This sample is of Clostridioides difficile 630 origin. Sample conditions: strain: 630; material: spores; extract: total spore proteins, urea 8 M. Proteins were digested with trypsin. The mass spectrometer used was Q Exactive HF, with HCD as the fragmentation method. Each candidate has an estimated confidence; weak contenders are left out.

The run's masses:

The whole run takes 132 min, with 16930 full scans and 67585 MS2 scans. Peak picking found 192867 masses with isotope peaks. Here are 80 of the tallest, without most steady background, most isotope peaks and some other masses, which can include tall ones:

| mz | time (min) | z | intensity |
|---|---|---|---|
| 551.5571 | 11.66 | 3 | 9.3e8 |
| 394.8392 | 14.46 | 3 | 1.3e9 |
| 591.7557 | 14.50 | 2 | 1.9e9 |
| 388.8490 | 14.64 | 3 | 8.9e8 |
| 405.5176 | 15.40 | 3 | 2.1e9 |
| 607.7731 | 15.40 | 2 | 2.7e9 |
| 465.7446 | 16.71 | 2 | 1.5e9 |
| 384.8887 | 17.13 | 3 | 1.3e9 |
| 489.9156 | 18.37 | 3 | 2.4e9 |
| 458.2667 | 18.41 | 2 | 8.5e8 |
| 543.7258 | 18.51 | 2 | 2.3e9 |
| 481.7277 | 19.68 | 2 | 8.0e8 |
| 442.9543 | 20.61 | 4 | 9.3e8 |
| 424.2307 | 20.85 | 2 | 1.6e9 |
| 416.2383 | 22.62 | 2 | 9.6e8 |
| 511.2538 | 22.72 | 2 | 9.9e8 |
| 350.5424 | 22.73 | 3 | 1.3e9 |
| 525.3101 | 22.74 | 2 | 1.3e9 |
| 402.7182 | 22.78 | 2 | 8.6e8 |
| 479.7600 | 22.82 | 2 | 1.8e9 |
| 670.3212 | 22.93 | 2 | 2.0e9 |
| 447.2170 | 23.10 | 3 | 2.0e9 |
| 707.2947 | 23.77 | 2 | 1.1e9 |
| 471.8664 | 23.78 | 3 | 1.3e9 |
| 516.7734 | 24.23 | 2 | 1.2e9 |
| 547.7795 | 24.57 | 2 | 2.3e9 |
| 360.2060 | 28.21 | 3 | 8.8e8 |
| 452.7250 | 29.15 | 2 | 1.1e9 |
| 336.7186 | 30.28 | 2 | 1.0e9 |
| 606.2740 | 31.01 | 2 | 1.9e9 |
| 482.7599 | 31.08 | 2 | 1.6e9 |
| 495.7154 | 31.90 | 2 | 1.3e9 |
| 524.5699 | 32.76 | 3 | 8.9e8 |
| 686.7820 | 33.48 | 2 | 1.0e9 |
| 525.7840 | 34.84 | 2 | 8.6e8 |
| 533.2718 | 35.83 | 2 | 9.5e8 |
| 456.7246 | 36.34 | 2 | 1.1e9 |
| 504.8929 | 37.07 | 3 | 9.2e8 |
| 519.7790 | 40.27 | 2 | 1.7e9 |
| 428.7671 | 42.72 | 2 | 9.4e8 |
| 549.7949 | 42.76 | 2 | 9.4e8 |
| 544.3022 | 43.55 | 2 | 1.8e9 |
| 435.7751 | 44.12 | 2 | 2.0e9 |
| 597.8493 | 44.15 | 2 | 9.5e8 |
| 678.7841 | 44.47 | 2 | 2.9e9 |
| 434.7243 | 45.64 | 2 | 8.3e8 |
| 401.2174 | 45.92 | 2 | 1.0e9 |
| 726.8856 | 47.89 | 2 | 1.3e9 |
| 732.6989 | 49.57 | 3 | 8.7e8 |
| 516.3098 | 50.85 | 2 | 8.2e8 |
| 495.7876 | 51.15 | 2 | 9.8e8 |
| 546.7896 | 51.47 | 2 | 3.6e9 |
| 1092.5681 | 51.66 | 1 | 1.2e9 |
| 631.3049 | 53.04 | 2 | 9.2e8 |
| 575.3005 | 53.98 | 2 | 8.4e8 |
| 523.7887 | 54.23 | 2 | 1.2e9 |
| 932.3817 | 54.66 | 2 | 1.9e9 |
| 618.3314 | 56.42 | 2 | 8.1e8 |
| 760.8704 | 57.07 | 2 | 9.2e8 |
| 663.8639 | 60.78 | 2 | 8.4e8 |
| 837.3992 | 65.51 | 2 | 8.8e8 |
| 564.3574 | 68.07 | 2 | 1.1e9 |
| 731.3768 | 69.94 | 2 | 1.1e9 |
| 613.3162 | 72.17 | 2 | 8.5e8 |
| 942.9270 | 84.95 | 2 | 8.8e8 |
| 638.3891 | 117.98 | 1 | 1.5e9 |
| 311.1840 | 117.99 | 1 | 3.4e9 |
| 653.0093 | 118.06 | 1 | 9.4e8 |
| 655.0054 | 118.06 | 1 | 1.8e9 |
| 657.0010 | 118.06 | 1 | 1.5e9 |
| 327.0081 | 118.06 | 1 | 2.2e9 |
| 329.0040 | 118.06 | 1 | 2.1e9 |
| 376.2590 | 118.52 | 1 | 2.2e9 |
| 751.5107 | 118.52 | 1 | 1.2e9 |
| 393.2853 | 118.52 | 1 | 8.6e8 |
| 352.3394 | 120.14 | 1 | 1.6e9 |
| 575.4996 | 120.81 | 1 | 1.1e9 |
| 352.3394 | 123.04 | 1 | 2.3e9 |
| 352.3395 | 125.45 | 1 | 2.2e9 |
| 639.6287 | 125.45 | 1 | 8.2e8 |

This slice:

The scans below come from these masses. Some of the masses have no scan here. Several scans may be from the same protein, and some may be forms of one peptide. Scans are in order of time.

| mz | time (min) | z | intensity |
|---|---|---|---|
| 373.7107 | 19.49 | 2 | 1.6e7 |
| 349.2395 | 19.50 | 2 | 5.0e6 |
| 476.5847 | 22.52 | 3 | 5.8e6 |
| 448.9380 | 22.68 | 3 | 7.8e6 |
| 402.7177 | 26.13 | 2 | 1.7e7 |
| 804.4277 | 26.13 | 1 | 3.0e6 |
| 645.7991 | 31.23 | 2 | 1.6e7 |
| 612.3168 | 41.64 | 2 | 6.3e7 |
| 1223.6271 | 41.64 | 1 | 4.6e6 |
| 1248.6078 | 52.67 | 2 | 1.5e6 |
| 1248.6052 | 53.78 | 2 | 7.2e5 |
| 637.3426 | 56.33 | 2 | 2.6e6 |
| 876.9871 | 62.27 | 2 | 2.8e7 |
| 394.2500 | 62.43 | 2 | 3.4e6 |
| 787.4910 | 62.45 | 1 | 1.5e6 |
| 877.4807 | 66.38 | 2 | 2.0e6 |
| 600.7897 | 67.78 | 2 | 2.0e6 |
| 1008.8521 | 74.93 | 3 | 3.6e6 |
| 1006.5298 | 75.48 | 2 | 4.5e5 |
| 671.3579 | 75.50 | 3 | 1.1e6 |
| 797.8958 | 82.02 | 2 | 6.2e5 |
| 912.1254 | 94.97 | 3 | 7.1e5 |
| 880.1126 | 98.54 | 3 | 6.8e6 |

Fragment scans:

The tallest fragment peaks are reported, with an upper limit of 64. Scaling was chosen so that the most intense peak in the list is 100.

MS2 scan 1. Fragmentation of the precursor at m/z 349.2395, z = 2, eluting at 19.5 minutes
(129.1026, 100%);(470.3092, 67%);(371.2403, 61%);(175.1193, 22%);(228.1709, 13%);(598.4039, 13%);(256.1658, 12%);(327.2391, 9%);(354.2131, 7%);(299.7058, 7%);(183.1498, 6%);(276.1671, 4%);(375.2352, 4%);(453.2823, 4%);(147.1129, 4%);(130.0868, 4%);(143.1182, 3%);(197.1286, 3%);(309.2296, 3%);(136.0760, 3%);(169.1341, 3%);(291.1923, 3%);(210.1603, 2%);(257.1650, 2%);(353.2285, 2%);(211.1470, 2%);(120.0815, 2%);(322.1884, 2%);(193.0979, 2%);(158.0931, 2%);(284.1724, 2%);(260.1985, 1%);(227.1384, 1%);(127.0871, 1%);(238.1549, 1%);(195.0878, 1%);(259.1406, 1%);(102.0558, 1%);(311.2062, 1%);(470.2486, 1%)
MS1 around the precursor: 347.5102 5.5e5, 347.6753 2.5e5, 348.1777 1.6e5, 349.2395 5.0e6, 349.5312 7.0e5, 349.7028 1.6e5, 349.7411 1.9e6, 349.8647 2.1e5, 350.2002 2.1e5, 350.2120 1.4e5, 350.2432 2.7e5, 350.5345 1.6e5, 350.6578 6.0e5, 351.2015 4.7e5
Ranking: not identified

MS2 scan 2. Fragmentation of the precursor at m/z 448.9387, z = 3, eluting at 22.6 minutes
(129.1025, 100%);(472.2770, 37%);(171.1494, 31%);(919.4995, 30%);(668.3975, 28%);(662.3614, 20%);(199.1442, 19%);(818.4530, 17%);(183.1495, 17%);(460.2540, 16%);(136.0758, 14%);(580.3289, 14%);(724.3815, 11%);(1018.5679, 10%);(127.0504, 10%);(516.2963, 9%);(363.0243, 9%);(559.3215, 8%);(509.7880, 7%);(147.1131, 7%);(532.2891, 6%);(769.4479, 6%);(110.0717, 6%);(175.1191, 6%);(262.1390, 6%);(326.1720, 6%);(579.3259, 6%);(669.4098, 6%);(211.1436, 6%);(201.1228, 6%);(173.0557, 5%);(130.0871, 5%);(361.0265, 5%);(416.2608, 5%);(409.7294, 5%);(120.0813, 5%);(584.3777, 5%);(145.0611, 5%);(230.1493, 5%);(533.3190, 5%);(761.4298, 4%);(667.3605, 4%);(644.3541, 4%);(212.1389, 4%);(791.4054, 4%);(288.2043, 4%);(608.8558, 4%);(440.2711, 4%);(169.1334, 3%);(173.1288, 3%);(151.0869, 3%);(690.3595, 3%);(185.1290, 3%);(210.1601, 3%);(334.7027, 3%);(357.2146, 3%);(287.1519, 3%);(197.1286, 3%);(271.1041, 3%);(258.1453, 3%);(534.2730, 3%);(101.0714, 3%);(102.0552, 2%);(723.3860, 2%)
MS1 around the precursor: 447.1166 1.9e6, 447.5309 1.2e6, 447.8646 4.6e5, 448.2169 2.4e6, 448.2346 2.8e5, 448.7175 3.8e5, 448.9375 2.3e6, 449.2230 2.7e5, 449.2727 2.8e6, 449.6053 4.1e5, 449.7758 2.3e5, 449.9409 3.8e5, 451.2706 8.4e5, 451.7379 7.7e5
Ranking:
* KVVVTGVEMVRK (likely)
Ion assignments:
imm(E)	102.0552
y1-H2O	129.1025
y1-NH3	130.0871
y1	147.1131
b2-H2O	210.1601
b2-NH3	211.1436
int(VTG)	258.1453
int(VVTG)	357.2146
y7++	409.7294
y8++	460.2540
y9++	509.7880
y4-NH3	516.2963
y4	533.3190
y10++	559.3215
b6	584.3777
y11++	608.8558
y5-H2O	644.3541
y5	662.3614
y6	761.4298
y7	818.4530
y8	919.4995
y9	1018.5679

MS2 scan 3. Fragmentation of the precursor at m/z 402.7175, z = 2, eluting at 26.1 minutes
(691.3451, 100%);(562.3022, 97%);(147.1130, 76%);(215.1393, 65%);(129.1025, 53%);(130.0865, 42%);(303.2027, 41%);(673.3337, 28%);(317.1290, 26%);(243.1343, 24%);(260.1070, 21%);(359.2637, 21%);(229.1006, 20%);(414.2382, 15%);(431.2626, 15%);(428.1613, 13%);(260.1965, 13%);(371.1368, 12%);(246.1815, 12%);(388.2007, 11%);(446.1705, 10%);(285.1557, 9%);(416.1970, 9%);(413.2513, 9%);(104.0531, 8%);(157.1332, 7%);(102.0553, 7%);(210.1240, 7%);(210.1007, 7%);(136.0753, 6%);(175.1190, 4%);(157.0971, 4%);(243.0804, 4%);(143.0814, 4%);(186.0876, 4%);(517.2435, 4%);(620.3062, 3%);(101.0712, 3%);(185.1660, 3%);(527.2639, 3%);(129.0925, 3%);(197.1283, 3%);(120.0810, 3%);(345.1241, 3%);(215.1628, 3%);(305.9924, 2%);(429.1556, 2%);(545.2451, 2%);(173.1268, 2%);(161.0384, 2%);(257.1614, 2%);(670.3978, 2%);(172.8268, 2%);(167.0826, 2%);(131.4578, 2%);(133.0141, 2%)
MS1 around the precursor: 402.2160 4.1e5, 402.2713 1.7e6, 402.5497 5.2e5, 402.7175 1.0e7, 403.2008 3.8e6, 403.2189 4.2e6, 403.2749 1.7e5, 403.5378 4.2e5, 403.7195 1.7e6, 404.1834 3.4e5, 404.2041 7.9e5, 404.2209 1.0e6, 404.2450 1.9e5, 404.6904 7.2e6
Ranking:
* IEMQGVK (confident)
Ion assignments:
imm(Q)	101.0712
imm(E)	102.0553
imm(M)	104.0531
y1-H2O	129.1025
y1-NH3	130.0865
y1	147.1130
int(GV)	157.0971
int(QG)	186.0876
a2	215.1393
b2	243.1343
y2	246.1815
int(MQ)	260.1070
int(QGV)	285.1557
y3	303.2027
int(MQG)	317.1290
y4-H2O	413.2513
y4-NH3	414.2382
int(MQGV)	416.1970
y4	431.2626
int(EMQG)	446.1705
y5	562.3022
y6-H2O	673.3337
y6	691.3451

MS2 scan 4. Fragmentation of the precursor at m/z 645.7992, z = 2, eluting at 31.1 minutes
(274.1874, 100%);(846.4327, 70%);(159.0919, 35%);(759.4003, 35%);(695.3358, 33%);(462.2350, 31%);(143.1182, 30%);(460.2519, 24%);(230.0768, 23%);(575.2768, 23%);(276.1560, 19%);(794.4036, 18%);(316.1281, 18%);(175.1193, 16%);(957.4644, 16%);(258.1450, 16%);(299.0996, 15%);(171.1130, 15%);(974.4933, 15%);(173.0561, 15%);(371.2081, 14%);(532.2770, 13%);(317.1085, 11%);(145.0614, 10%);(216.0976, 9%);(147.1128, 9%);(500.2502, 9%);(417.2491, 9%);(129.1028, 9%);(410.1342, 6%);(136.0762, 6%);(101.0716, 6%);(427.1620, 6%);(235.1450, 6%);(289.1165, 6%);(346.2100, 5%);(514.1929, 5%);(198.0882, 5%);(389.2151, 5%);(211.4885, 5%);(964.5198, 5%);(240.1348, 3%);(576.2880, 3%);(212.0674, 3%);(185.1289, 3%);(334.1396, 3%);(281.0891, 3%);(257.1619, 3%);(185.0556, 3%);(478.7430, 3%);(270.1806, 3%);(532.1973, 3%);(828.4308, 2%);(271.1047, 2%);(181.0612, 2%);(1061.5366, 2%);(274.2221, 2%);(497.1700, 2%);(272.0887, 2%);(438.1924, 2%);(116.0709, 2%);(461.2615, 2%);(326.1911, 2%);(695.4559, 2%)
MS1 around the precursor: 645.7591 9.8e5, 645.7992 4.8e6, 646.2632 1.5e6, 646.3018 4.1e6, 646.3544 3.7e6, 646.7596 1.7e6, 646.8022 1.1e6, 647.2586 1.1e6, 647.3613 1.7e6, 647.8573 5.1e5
Ranking:
* DGGSQSLADADVR (confident)
Ion assignments:
imm(Q)	101.0716
a2	145.0614
b2	173.0561
y1	175.1193
int(LA)	185.1289
int(SQ-H2O)	198.0882
b3-H2O	212.0674
int(SQ)	216.0976
b3	230.0768
y2-NH3	257.1619
y2	274.1874
a4	289.1165
b4-H2O	299.0996
b4	317.1085
y3-H2O	371.2081
y3	389.2151
b5-H2O	427.1620
y4	460.2519
y9-H2O++	478.7430
b6-H2O	514.1929
b6	532.1973
y5	575.2768
y7	759.4003
y8	846.4327
y9-NH3	957.4644
y9	974.4933

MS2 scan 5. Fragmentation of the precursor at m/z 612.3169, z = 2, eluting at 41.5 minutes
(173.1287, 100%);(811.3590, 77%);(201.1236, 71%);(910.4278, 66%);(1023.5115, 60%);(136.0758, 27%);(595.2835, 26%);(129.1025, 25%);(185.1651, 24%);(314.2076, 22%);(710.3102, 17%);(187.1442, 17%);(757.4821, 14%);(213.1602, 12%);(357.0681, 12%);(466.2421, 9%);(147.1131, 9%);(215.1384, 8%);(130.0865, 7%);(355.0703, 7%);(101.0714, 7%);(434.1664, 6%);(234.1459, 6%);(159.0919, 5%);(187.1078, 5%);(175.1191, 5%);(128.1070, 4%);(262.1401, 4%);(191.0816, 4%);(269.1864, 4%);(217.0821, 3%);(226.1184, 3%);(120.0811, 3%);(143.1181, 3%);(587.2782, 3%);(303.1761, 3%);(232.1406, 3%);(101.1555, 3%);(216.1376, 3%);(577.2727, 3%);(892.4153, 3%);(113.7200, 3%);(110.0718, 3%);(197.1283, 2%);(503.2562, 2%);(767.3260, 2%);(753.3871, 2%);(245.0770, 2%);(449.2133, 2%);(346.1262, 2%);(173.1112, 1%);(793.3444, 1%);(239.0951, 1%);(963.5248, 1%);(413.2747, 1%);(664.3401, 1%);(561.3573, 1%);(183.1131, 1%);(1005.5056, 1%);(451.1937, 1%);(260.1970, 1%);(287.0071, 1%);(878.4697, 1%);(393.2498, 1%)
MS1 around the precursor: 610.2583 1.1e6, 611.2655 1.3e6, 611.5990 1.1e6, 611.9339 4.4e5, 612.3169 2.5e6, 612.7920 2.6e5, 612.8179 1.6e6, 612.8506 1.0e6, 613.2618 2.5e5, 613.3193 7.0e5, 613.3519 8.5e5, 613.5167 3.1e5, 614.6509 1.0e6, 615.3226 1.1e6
Ranking:
* TVIVTDEYAGR (confident)
Ion assignments:
imm(Y)	136.0758
a2	173.1287
y1	175.1191
b2-H2O	183.1131
int(VI-CO)	185.1651
b2	201.1236
int(VI)	213.1602
int(TD)	217.0821
y2	232.1406
int(DE)	245.0770
y3	303.1761
b3	314.2076
int(TDE)	346.1262
b4	413.2747
y4-NH3	449.2133
y4	466.2421
y9-H2O++	503.2562
y5-H2O	577.2727
y5	595.2835
y6	710.3102
y7-H2O	793.3444
y7	811.3590
y8-H2O	892.4153
y8	910.4278
y9-H2O	1005.5056
y9	1023.5115

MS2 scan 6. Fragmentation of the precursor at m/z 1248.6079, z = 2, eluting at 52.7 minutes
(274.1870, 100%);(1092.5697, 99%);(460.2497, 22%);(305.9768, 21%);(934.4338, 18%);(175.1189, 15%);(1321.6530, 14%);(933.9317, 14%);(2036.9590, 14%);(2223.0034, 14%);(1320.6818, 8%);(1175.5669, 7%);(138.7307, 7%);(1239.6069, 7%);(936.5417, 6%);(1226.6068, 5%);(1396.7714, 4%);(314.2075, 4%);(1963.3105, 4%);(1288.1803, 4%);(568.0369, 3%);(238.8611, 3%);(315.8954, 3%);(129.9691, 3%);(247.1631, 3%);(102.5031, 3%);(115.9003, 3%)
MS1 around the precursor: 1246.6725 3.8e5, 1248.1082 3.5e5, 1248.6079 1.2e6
Ranking:
* TVIVTDEYAGRDGGSQSLADADVR as its M+1 isotope (probable)
Ion assignments:
y1	175.1189
y2	274.1870
b3	314.2075
y4	460.2497
y18++	933.9317
y18++ isotope	934.4338
y12	1175.5669

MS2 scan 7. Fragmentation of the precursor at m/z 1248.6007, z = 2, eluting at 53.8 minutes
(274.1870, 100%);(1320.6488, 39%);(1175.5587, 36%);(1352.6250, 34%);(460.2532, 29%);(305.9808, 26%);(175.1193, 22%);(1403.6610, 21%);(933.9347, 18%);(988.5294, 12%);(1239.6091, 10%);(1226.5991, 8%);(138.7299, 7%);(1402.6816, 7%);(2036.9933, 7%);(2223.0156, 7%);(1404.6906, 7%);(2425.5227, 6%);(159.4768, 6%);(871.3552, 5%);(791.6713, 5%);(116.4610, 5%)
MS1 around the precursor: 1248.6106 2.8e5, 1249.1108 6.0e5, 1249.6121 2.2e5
Ranking:
* TVIVTDEYAGRDGGSQSLADADVR as its M+1 isotope (possible)
Ion assignments:
y1	175.1193
y2	274.1870
y4	460.2532
y18++	933.9347
y12	1175.5587
b12	1320.6488

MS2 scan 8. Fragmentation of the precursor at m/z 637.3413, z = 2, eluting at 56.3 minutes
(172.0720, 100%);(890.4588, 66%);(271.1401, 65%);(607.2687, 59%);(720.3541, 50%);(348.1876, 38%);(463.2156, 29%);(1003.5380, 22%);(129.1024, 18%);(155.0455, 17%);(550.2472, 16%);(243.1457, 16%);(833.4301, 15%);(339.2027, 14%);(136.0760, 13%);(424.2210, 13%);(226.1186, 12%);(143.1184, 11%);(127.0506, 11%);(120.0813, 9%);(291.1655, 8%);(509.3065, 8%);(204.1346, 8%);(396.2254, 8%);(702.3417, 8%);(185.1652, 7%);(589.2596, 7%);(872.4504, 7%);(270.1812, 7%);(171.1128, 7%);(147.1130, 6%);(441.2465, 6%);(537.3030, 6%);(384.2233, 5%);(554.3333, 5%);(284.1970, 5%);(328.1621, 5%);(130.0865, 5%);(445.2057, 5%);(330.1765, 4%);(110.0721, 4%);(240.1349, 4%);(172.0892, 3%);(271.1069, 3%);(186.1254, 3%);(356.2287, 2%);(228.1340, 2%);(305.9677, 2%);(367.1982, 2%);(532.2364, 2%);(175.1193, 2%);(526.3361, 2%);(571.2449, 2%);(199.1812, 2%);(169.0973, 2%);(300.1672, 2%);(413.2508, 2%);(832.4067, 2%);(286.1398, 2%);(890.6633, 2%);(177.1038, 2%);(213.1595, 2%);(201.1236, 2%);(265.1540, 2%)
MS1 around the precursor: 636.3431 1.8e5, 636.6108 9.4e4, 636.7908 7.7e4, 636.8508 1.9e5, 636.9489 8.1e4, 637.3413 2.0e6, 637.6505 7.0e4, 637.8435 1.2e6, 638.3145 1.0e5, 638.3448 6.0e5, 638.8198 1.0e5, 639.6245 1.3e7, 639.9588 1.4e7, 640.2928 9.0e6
Ranking:
* GNVIGIIGSN(deam)GSGK (confident)
Ion assignments:
y1-H2O	129.1024
y1-NH3	130.0865
int(IG-CO)	143.1184
y1	147.1130
b2-NH3	155.0455
int(IG)	171.1128
b2	172.0720
int(VI-CO)	185.1652
y2-H2O	186.1254
y2	204.1346
int(VI)	213.1595
a3	243.1457
int(VIG)	270.1812
b3	271.1401
int(IGI)	284.1970
y3	291.1655
y4-H2O	330.1765
y4	348.1876
a4	356.2287
b4-NH3	367.1982
b4	384.2233
a5	413.2508
b5-NH3	424.2210
b5	441.2465
y5-H2O	445.2057
y5	463.2156
a6	526.3361
y6-H2O	532.2364
b6-NH3	537.3030
y6	550.2472
b6	554.3333
y7-H2O	589.2596
y7	607.2687
y8-H2O	702.3417
y8	720.3541
y9	833.4301
y10-H2O	872.4504
y10	890.4588
y11	1003.5380

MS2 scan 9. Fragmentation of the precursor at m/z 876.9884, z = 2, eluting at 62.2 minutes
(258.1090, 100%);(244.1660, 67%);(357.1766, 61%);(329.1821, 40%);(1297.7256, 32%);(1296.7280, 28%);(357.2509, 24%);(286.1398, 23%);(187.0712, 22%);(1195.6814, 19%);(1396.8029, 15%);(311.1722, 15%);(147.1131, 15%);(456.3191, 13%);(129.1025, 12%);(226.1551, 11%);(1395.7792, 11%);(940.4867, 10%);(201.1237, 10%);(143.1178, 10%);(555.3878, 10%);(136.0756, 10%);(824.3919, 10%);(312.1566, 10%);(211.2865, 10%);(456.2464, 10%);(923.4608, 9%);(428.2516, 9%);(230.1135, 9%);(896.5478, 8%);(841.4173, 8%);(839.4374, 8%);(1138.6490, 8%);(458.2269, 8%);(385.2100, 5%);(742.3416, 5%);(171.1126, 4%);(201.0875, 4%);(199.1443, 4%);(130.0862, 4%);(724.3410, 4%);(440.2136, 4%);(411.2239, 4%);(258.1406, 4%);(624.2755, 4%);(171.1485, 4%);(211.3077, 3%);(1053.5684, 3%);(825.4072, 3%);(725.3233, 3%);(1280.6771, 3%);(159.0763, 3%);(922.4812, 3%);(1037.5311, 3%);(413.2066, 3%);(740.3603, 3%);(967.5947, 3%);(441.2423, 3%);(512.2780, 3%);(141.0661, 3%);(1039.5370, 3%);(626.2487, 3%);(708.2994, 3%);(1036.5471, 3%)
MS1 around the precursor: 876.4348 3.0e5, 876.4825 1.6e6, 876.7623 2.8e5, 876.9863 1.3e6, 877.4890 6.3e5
Ranking:
* ADAVVTGGNANQVVVLPK as its M+1 isotope (confident)
Ion assignments:
y1-H2O	129.1025
y1-NH3	130.0862
int(AV-CO)	143.1178
y1	147.1131
a2	159.0763
int(AV)	171.1126
int(VV-CO)	171.1485
b2	187.0712
int(VV)	199.1443
int(VT)	201.1237
y2-H2O	226.1551
a3	230.1135
y2	244.1660
b3	258.1090
int(DAV)	286.1398
a4	329.1821
b4	357.1766
y3	357.2509
int(DAVV)	385.2100
a5	428.2516
b5	456.2464
y4	456.3191
y5	555.3878
y9	967.5947
y12	1195.6814
y13	1296.7280
y13 isotope	1297.7256

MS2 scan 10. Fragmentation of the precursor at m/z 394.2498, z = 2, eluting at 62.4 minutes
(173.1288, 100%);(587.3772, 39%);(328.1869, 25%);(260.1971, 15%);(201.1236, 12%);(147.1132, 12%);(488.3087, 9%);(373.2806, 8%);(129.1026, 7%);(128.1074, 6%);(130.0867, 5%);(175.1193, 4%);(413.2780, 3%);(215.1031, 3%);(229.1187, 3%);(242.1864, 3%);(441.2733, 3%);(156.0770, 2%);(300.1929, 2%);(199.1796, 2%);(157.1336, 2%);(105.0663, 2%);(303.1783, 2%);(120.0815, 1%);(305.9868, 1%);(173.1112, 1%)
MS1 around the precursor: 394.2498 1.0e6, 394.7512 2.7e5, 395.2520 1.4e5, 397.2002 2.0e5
Ranking:
* SIVDIIK (probable)
Ion assignments:
y1-H2O	129.1026
y1-NH3	130.0867
y1	147.1132
a2	173.1288
b2	201.1236
int(VD)	215.1031
int(DI)	229.1187
y2-H2O	242.1864
y2	260.1971
b3	300.1929
int(IVD)	328.1869
y3	373.2806
int(IVDI)	441.2733
y4	488.3087
y5	587.3772

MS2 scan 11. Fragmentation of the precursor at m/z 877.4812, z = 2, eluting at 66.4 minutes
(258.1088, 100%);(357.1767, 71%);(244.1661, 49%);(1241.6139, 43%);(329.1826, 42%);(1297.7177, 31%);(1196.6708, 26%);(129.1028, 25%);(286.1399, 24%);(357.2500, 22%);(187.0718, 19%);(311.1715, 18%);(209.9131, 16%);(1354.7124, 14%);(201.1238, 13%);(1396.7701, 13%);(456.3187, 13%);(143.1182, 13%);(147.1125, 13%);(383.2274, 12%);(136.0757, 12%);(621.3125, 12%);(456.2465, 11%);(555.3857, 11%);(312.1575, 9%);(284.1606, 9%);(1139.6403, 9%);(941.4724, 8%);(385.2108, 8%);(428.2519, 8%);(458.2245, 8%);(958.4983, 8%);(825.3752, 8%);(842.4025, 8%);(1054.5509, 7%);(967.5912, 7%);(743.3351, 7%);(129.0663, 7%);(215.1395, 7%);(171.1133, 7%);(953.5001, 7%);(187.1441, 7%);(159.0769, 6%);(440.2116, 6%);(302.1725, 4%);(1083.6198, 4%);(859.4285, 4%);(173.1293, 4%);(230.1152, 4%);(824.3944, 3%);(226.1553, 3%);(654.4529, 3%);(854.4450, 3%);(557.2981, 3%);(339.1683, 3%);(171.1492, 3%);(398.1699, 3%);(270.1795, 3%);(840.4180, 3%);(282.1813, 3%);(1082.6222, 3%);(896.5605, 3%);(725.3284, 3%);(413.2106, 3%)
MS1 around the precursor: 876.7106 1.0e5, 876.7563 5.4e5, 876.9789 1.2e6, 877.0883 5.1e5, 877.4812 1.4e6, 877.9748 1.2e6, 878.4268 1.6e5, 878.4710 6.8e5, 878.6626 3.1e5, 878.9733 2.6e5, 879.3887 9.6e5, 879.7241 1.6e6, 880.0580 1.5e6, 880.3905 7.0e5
Ranking:
* ADAVVTGGN(deam)ANQVVVLPK as its M+1 isotope (probable)
Ion assignments:
y1-H2O	129.1028
int(AV-CO)	143.1182
y1	147.1125
a2	159.0769
int(AV)	171.1133
int(VT-CO)	173.1293
b2	187.0718
int(VT)	201.1238
y2-H2O	226.1553
a3	230.1152
y2	244.1661
b3	258.1088
int(AVV)	270.1795
int(DAV)	286.1399
a4	329.1826
b4-H2O	339.1683
b4	357.1767
y3	357.2500
int(DAVV)	385.2108
a5	428.2519
b5	456.2465
y4	456.3187
y5	555.3857
b6	557.2981
y6	654.4529
y8	896.5605
y9	967.5912
y10	1082.6222
y10 isotope	1083.6198
y11	1139.6403
y12	1196.6708
y13	1297.7177
y14	1396.7701

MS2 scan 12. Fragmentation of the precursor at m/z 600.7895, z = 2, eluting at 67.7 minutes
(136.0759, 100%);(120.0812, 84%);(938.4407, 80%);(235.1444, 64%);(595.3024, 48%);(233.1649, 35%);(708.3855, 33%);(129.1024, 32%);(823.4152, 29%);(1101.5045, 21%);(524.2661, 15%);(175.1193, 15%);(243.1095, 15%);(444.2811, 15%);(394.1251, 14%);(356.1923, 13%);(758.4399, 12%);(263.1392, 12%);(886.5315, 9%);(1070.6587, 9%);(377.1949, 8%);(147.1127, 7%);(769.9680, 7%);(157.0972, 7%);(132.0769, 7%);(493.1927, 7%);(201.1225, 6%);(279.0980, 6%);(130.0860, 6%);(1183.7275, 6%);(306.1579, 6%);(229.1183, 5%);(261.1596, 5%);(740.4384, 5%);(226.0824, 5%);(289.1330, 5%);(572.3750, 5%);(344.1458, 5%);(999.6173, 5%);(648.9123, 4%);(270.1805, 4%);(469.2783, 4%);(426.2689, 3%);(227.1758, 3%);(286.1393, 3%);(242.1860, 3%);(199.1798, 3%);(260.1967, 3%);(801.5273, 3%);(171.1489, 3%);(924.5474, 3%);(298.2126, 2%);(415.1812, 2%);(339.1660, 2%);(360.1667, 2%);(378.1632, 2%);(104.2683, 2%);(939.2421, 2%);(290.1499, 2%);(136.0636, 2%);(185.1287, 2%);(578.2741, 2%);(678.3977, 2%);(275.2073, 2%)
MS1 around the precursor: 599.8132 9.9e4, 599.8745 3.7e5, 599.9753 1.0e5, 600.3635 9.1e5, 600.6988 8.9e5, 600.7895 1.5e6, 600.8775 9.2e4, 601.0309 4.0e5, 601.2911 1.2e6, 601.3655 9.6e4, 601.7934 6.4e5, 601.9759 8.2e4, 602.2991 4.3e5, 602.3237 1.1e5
Ranking:
* VYDDIAFAMR (confident)
Ion assignments:
imm(F)	120.0812
imm(Y)	136.0759
y1	175.1193
int(IA)	185.1287
int(DI-CO)	201.1225
int(DI)	229.1183
a2	235.1444
b2	263.1392
int(YD)	279.0980
y2-NH3	289.1330
int(AFA)	290.1499
y2	306.1579
int(DDI)	344.1458
y3-NH3	360.1667
y3	377.1949
b3	378.1632
int(YDD)	394.1251
int(DDIA)	415.1812
b4	493.1927
y4	524.2661
y5-NH3	578.2741
y5	595.3024
y6	708.3855
y7	823.4152
y8	938.4407
y9	1101.5045
Further peaks fit a co-eluting peptide: FLNQLLALKGEKPSLK, charge 3, m/z 600.36; its peaks: y1 147.1127, y2 260.1967, b2 261.1596, y4 444.2811, y5 572.3750, y7 758.4399, y8 886.5315, y9 999.6173, y10 1070.6587

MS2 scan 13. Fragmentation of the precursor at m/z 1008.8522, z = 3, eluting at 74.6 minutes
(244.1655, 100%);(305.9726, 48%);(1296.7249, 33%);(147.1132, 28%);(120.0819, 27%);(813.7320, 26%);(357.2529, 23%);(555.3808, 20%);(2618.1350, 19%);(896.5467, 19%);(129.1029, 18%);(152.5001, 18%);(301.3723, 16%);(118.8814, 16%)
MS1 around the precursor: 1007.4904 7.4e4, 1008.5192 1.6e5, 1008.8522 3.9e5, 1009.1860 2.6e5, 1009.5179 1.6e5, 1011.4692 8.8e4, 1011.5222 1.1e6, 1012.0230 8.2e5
Ranking:
* DGGSQSLADADVRADAVVTGGNANQVVVLPK as its M+1 isotope (possible)
Ion assignments:
y1-H2O	129.1029
y1	147.1132
y2	244.1655
y3	357.2529
y5	555.3808
y8	896.5467
y13	1296.7249

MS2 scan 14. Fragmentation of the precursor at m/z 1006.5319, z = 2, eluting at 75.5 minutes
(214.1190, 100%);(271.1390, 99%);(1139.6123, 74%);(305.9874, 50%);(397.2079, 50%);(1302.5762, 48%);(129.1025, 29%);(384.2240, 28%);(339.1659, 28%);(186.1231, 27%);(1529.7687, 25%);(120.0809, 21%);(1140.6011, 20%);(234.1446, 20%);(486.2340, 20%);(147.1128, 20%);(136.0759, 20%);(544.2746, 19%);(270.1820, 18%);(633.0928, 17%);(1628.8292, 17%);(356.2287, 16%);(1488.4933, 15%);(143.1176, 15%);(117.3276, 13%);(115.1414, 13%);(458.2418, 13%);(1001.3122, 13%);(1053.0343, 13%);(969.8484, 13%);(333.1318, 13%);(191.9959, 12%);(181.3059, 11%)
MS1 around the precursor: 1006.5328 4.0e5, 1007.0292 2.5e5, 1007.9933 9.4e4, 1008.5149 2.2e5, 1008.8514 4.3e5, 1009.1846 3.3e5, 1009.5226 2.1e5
Ranking:
* NVGIVFQDPEKQIFYSK (confident)
Ion assignments:
imm(F)	120.0809
y1-H2O	129.1025
imm(Y)	136.0759
y1	147.1128
a2	186.1231
b2	214.1190
y2	234.1446
int(VGI)	270.1820
b3	271.1390
a4	356.2287
b4	384.2240
y3	397.2079
y4	544.2746
y9	1139.6123
y12	1529.7687
y13	1628.8292

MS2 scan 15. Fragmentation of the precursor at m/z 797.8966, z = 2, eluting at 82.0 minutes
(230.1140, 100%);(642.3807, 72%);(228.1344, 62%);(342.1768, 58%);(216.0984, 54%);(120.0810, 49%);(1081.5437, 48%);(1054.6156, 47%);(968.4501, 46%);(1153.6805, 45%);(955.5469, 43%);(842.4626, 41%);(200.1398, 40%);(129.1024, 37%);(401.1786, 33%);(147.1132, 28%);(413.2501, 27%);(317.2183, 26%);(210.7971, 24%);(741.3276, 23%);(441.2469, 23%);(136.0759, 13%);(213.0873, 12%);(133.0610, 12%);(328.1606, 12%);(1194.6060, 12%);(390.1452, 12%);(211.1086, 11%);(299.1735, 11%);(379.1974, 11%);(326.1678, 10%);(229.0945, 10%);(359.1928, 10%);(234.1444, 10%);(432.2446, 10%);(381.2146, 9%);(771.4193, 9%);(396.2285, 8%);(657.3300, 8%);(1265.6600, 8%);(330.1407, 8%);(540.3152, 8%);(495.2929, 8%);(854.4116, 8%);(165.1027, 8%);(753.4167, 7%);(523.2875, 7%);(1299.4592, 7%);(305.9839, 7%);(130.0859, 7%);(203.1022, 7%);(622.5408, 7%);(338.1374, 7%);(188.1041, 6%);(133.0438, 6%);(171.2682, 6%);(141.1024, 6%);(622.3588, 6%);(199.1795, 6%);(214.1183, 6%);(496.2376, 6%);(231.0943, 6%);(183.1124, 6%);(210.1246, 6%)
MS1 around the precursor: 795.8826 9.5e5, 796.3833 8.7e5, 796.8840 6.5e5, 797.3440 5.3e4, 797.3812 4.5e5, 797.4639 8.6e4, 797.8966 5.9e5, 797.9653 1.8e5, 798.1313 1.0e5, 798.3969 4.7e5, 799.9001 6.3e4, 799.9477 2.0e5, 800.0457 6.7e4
Ranking:
* NTNALLNINMDFSK (confident)
Ion assignments:
imm(F)	120.0810
y1-H2O	129.1024
y1-NH3	130.0859
y1	147.1132
a2	188.1041
b2	216.0984
y2	234.1444
int(NAL)	299.1735
b3	330.1407
y3	381.2146
b4	401.1786
y4	496.2376
y6	741.3276
y7	854.4116
y8	968.4501
y9	1081.5437
y10	1194.6060
y11	1265.6600
Further peaks fit a co-eluting peptide: LNNVVVIAEPIDGLK, charge 2, m/z 797.46; its peaks: b2 228.1344, y3 317.2183, b3 342.1768, y4 432.2446, b4 441.2469, b5 540.3152, y6 642.3807, y8 842.4626, y9 955.5469, y10 1054.6156, y11 1153.6805

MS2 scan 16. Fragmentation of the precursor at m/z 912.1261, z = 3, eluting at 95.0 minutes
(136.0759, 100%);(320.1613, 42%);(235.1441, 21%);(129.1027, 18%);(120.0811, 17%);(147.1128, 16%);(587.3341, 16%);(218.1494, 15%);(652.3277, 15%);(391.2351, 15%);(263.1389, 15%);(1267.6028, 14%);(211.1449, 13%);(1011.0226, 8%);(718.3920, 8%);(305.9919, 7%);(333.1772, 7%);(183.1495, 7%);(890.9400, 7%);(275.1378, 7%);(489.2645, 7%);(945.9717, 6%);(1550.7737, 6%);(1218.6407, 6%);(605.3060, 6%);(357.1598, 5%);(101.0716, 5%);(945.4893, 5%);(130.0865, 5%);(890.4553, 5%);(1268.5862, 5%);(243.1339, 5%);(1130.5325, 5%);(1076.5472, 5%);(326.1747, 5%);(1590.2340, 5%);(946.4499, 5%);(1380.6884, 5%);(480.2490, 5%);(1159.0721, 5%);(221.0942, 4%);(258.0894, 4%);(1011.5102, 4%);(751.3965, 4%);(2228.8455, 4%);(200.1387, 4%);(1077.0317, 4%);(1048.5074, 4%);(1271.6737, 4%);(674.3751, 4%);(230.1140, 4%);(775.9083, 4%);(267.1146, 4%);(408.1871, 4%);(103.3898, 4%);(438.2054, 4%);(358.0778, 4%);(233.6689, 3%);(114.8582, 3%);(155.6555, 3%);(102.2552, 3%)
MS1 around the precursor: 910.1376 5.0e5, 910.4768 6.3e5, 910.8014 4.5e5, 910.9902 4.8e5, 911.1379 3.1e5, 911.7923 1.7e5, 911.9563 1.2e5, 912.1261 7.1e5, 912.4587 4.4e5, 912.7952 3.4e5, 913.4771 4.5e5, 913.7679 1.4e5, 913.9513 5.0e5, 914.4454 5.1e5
Ranking:
* VGYVYMLQTQGLLHDTYVYGVDAK as its M+1 isotope (confident)
Ion assignments:
imm(Q)	101.0716
a2	129.1027
y1-NH3	130.0865
imm(Y)	136.0759
y1	147.1128
y2-H2O	200.1387
y2	218.1494
int(GY)	221.0942
int(QT)	230.1140
int(YV-CO)	235.1441
int(YV)	263.1389
b3	320.1613
y3	333.1772
y5	489.2645
y6	652.3277
y7	751.3965
y14++	775.9083
y16++	890.4553
y17-H2O++	945.4893
y17-NH3++	945.9717
y18++	1011.0226
y19++	1076.5472
y10	1130.5325
y11	1267.6028
y12	1380.6884
y14	1550.7737

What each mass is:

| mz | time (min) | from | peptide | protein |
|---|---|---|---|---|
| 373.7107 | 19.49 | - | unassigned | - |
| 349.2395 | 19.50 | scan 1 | unassigned | - |
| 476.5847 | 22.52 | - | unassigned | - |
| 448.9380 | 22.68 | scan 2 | KVVVTGVEMVRK (uncertain) | - |
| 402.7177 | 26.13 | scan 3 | IEMQGVK | grdE |
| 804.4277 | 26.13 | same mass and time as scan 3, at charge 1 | IEMQGVK | grdE |
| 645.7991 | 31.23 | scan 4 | DGGSQSLADADVR | grdE |
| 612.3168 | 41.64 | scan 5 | TVIVTDEYAGR | grdE |
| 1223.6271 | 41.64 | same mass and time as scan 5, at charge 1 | TVIVTDEYAGR | grdE |
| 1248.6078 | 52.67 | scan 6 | TVIVTDEYAGRDGGSQSLADADVR as its M+1 isotope | grdE |
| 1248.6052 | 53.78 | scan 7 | TVIVTDEYAGRDGGSQSLADADVR as its M+1 isotope (uncertain) | grdE, if the peptide is right |
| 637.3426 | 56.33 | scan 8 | GNVIGIIGSN(deam)GSGK | cbiO |
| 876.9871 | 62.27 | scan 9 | ADAVVTGGNANQVVVLPK as its M+1 isotope | grdE |
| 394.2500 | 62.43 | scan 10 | SIVDIIK | cbiO |
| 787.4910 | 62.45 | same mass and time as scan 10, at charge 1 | SIVDIIK | cbiO |
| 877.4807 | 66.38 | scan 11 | ADAVVTGGN(deam)ANQVVVLPK as its M+1 isotope | grdE |
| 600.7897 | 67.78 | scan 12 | VYDDIAFAMR | cbiO |
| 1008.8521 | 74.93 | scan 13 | DGGSQSLADADVRADAVVTGGNANQVVVLPK as its M+1 isotope (uncertain) | grdE, if the peptide is right |
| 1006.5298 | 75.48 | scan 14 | NVGIVFQDPEKQIFYSK | cbiO |
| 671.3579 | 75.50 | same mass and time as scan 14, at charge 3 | NVGIVFQDPEKQIFYSK | cbiO |
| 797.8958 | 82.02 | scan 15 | NTNALLNINMDFSK | cbiO |
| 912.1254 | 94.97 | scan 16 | VGYVYMLQTQGLLHDTYVYGVDAK as its M+1 isotope | grdE |
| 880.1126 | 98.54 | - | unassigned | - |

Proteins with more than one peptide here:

- Scans 3, 4, 5, 6, 9, 11 and 16: 6 peptides of Glycine reductase complex component B subunits alpha and beta (Selenoprotein PB alpha/beta) (grdE, Q185M5). These scans cover residues 197-220 and 328-376 of its 428 residues. Scans 7 and 13 may belong here too.
- Scans 8, 10, 12, 14 and 15: 5 peptides of ABC transporter ATP-binding protein (cbiO, Q18D67). These scans cover residues 15-42, 80-106 and 176-182 of its 273 residues.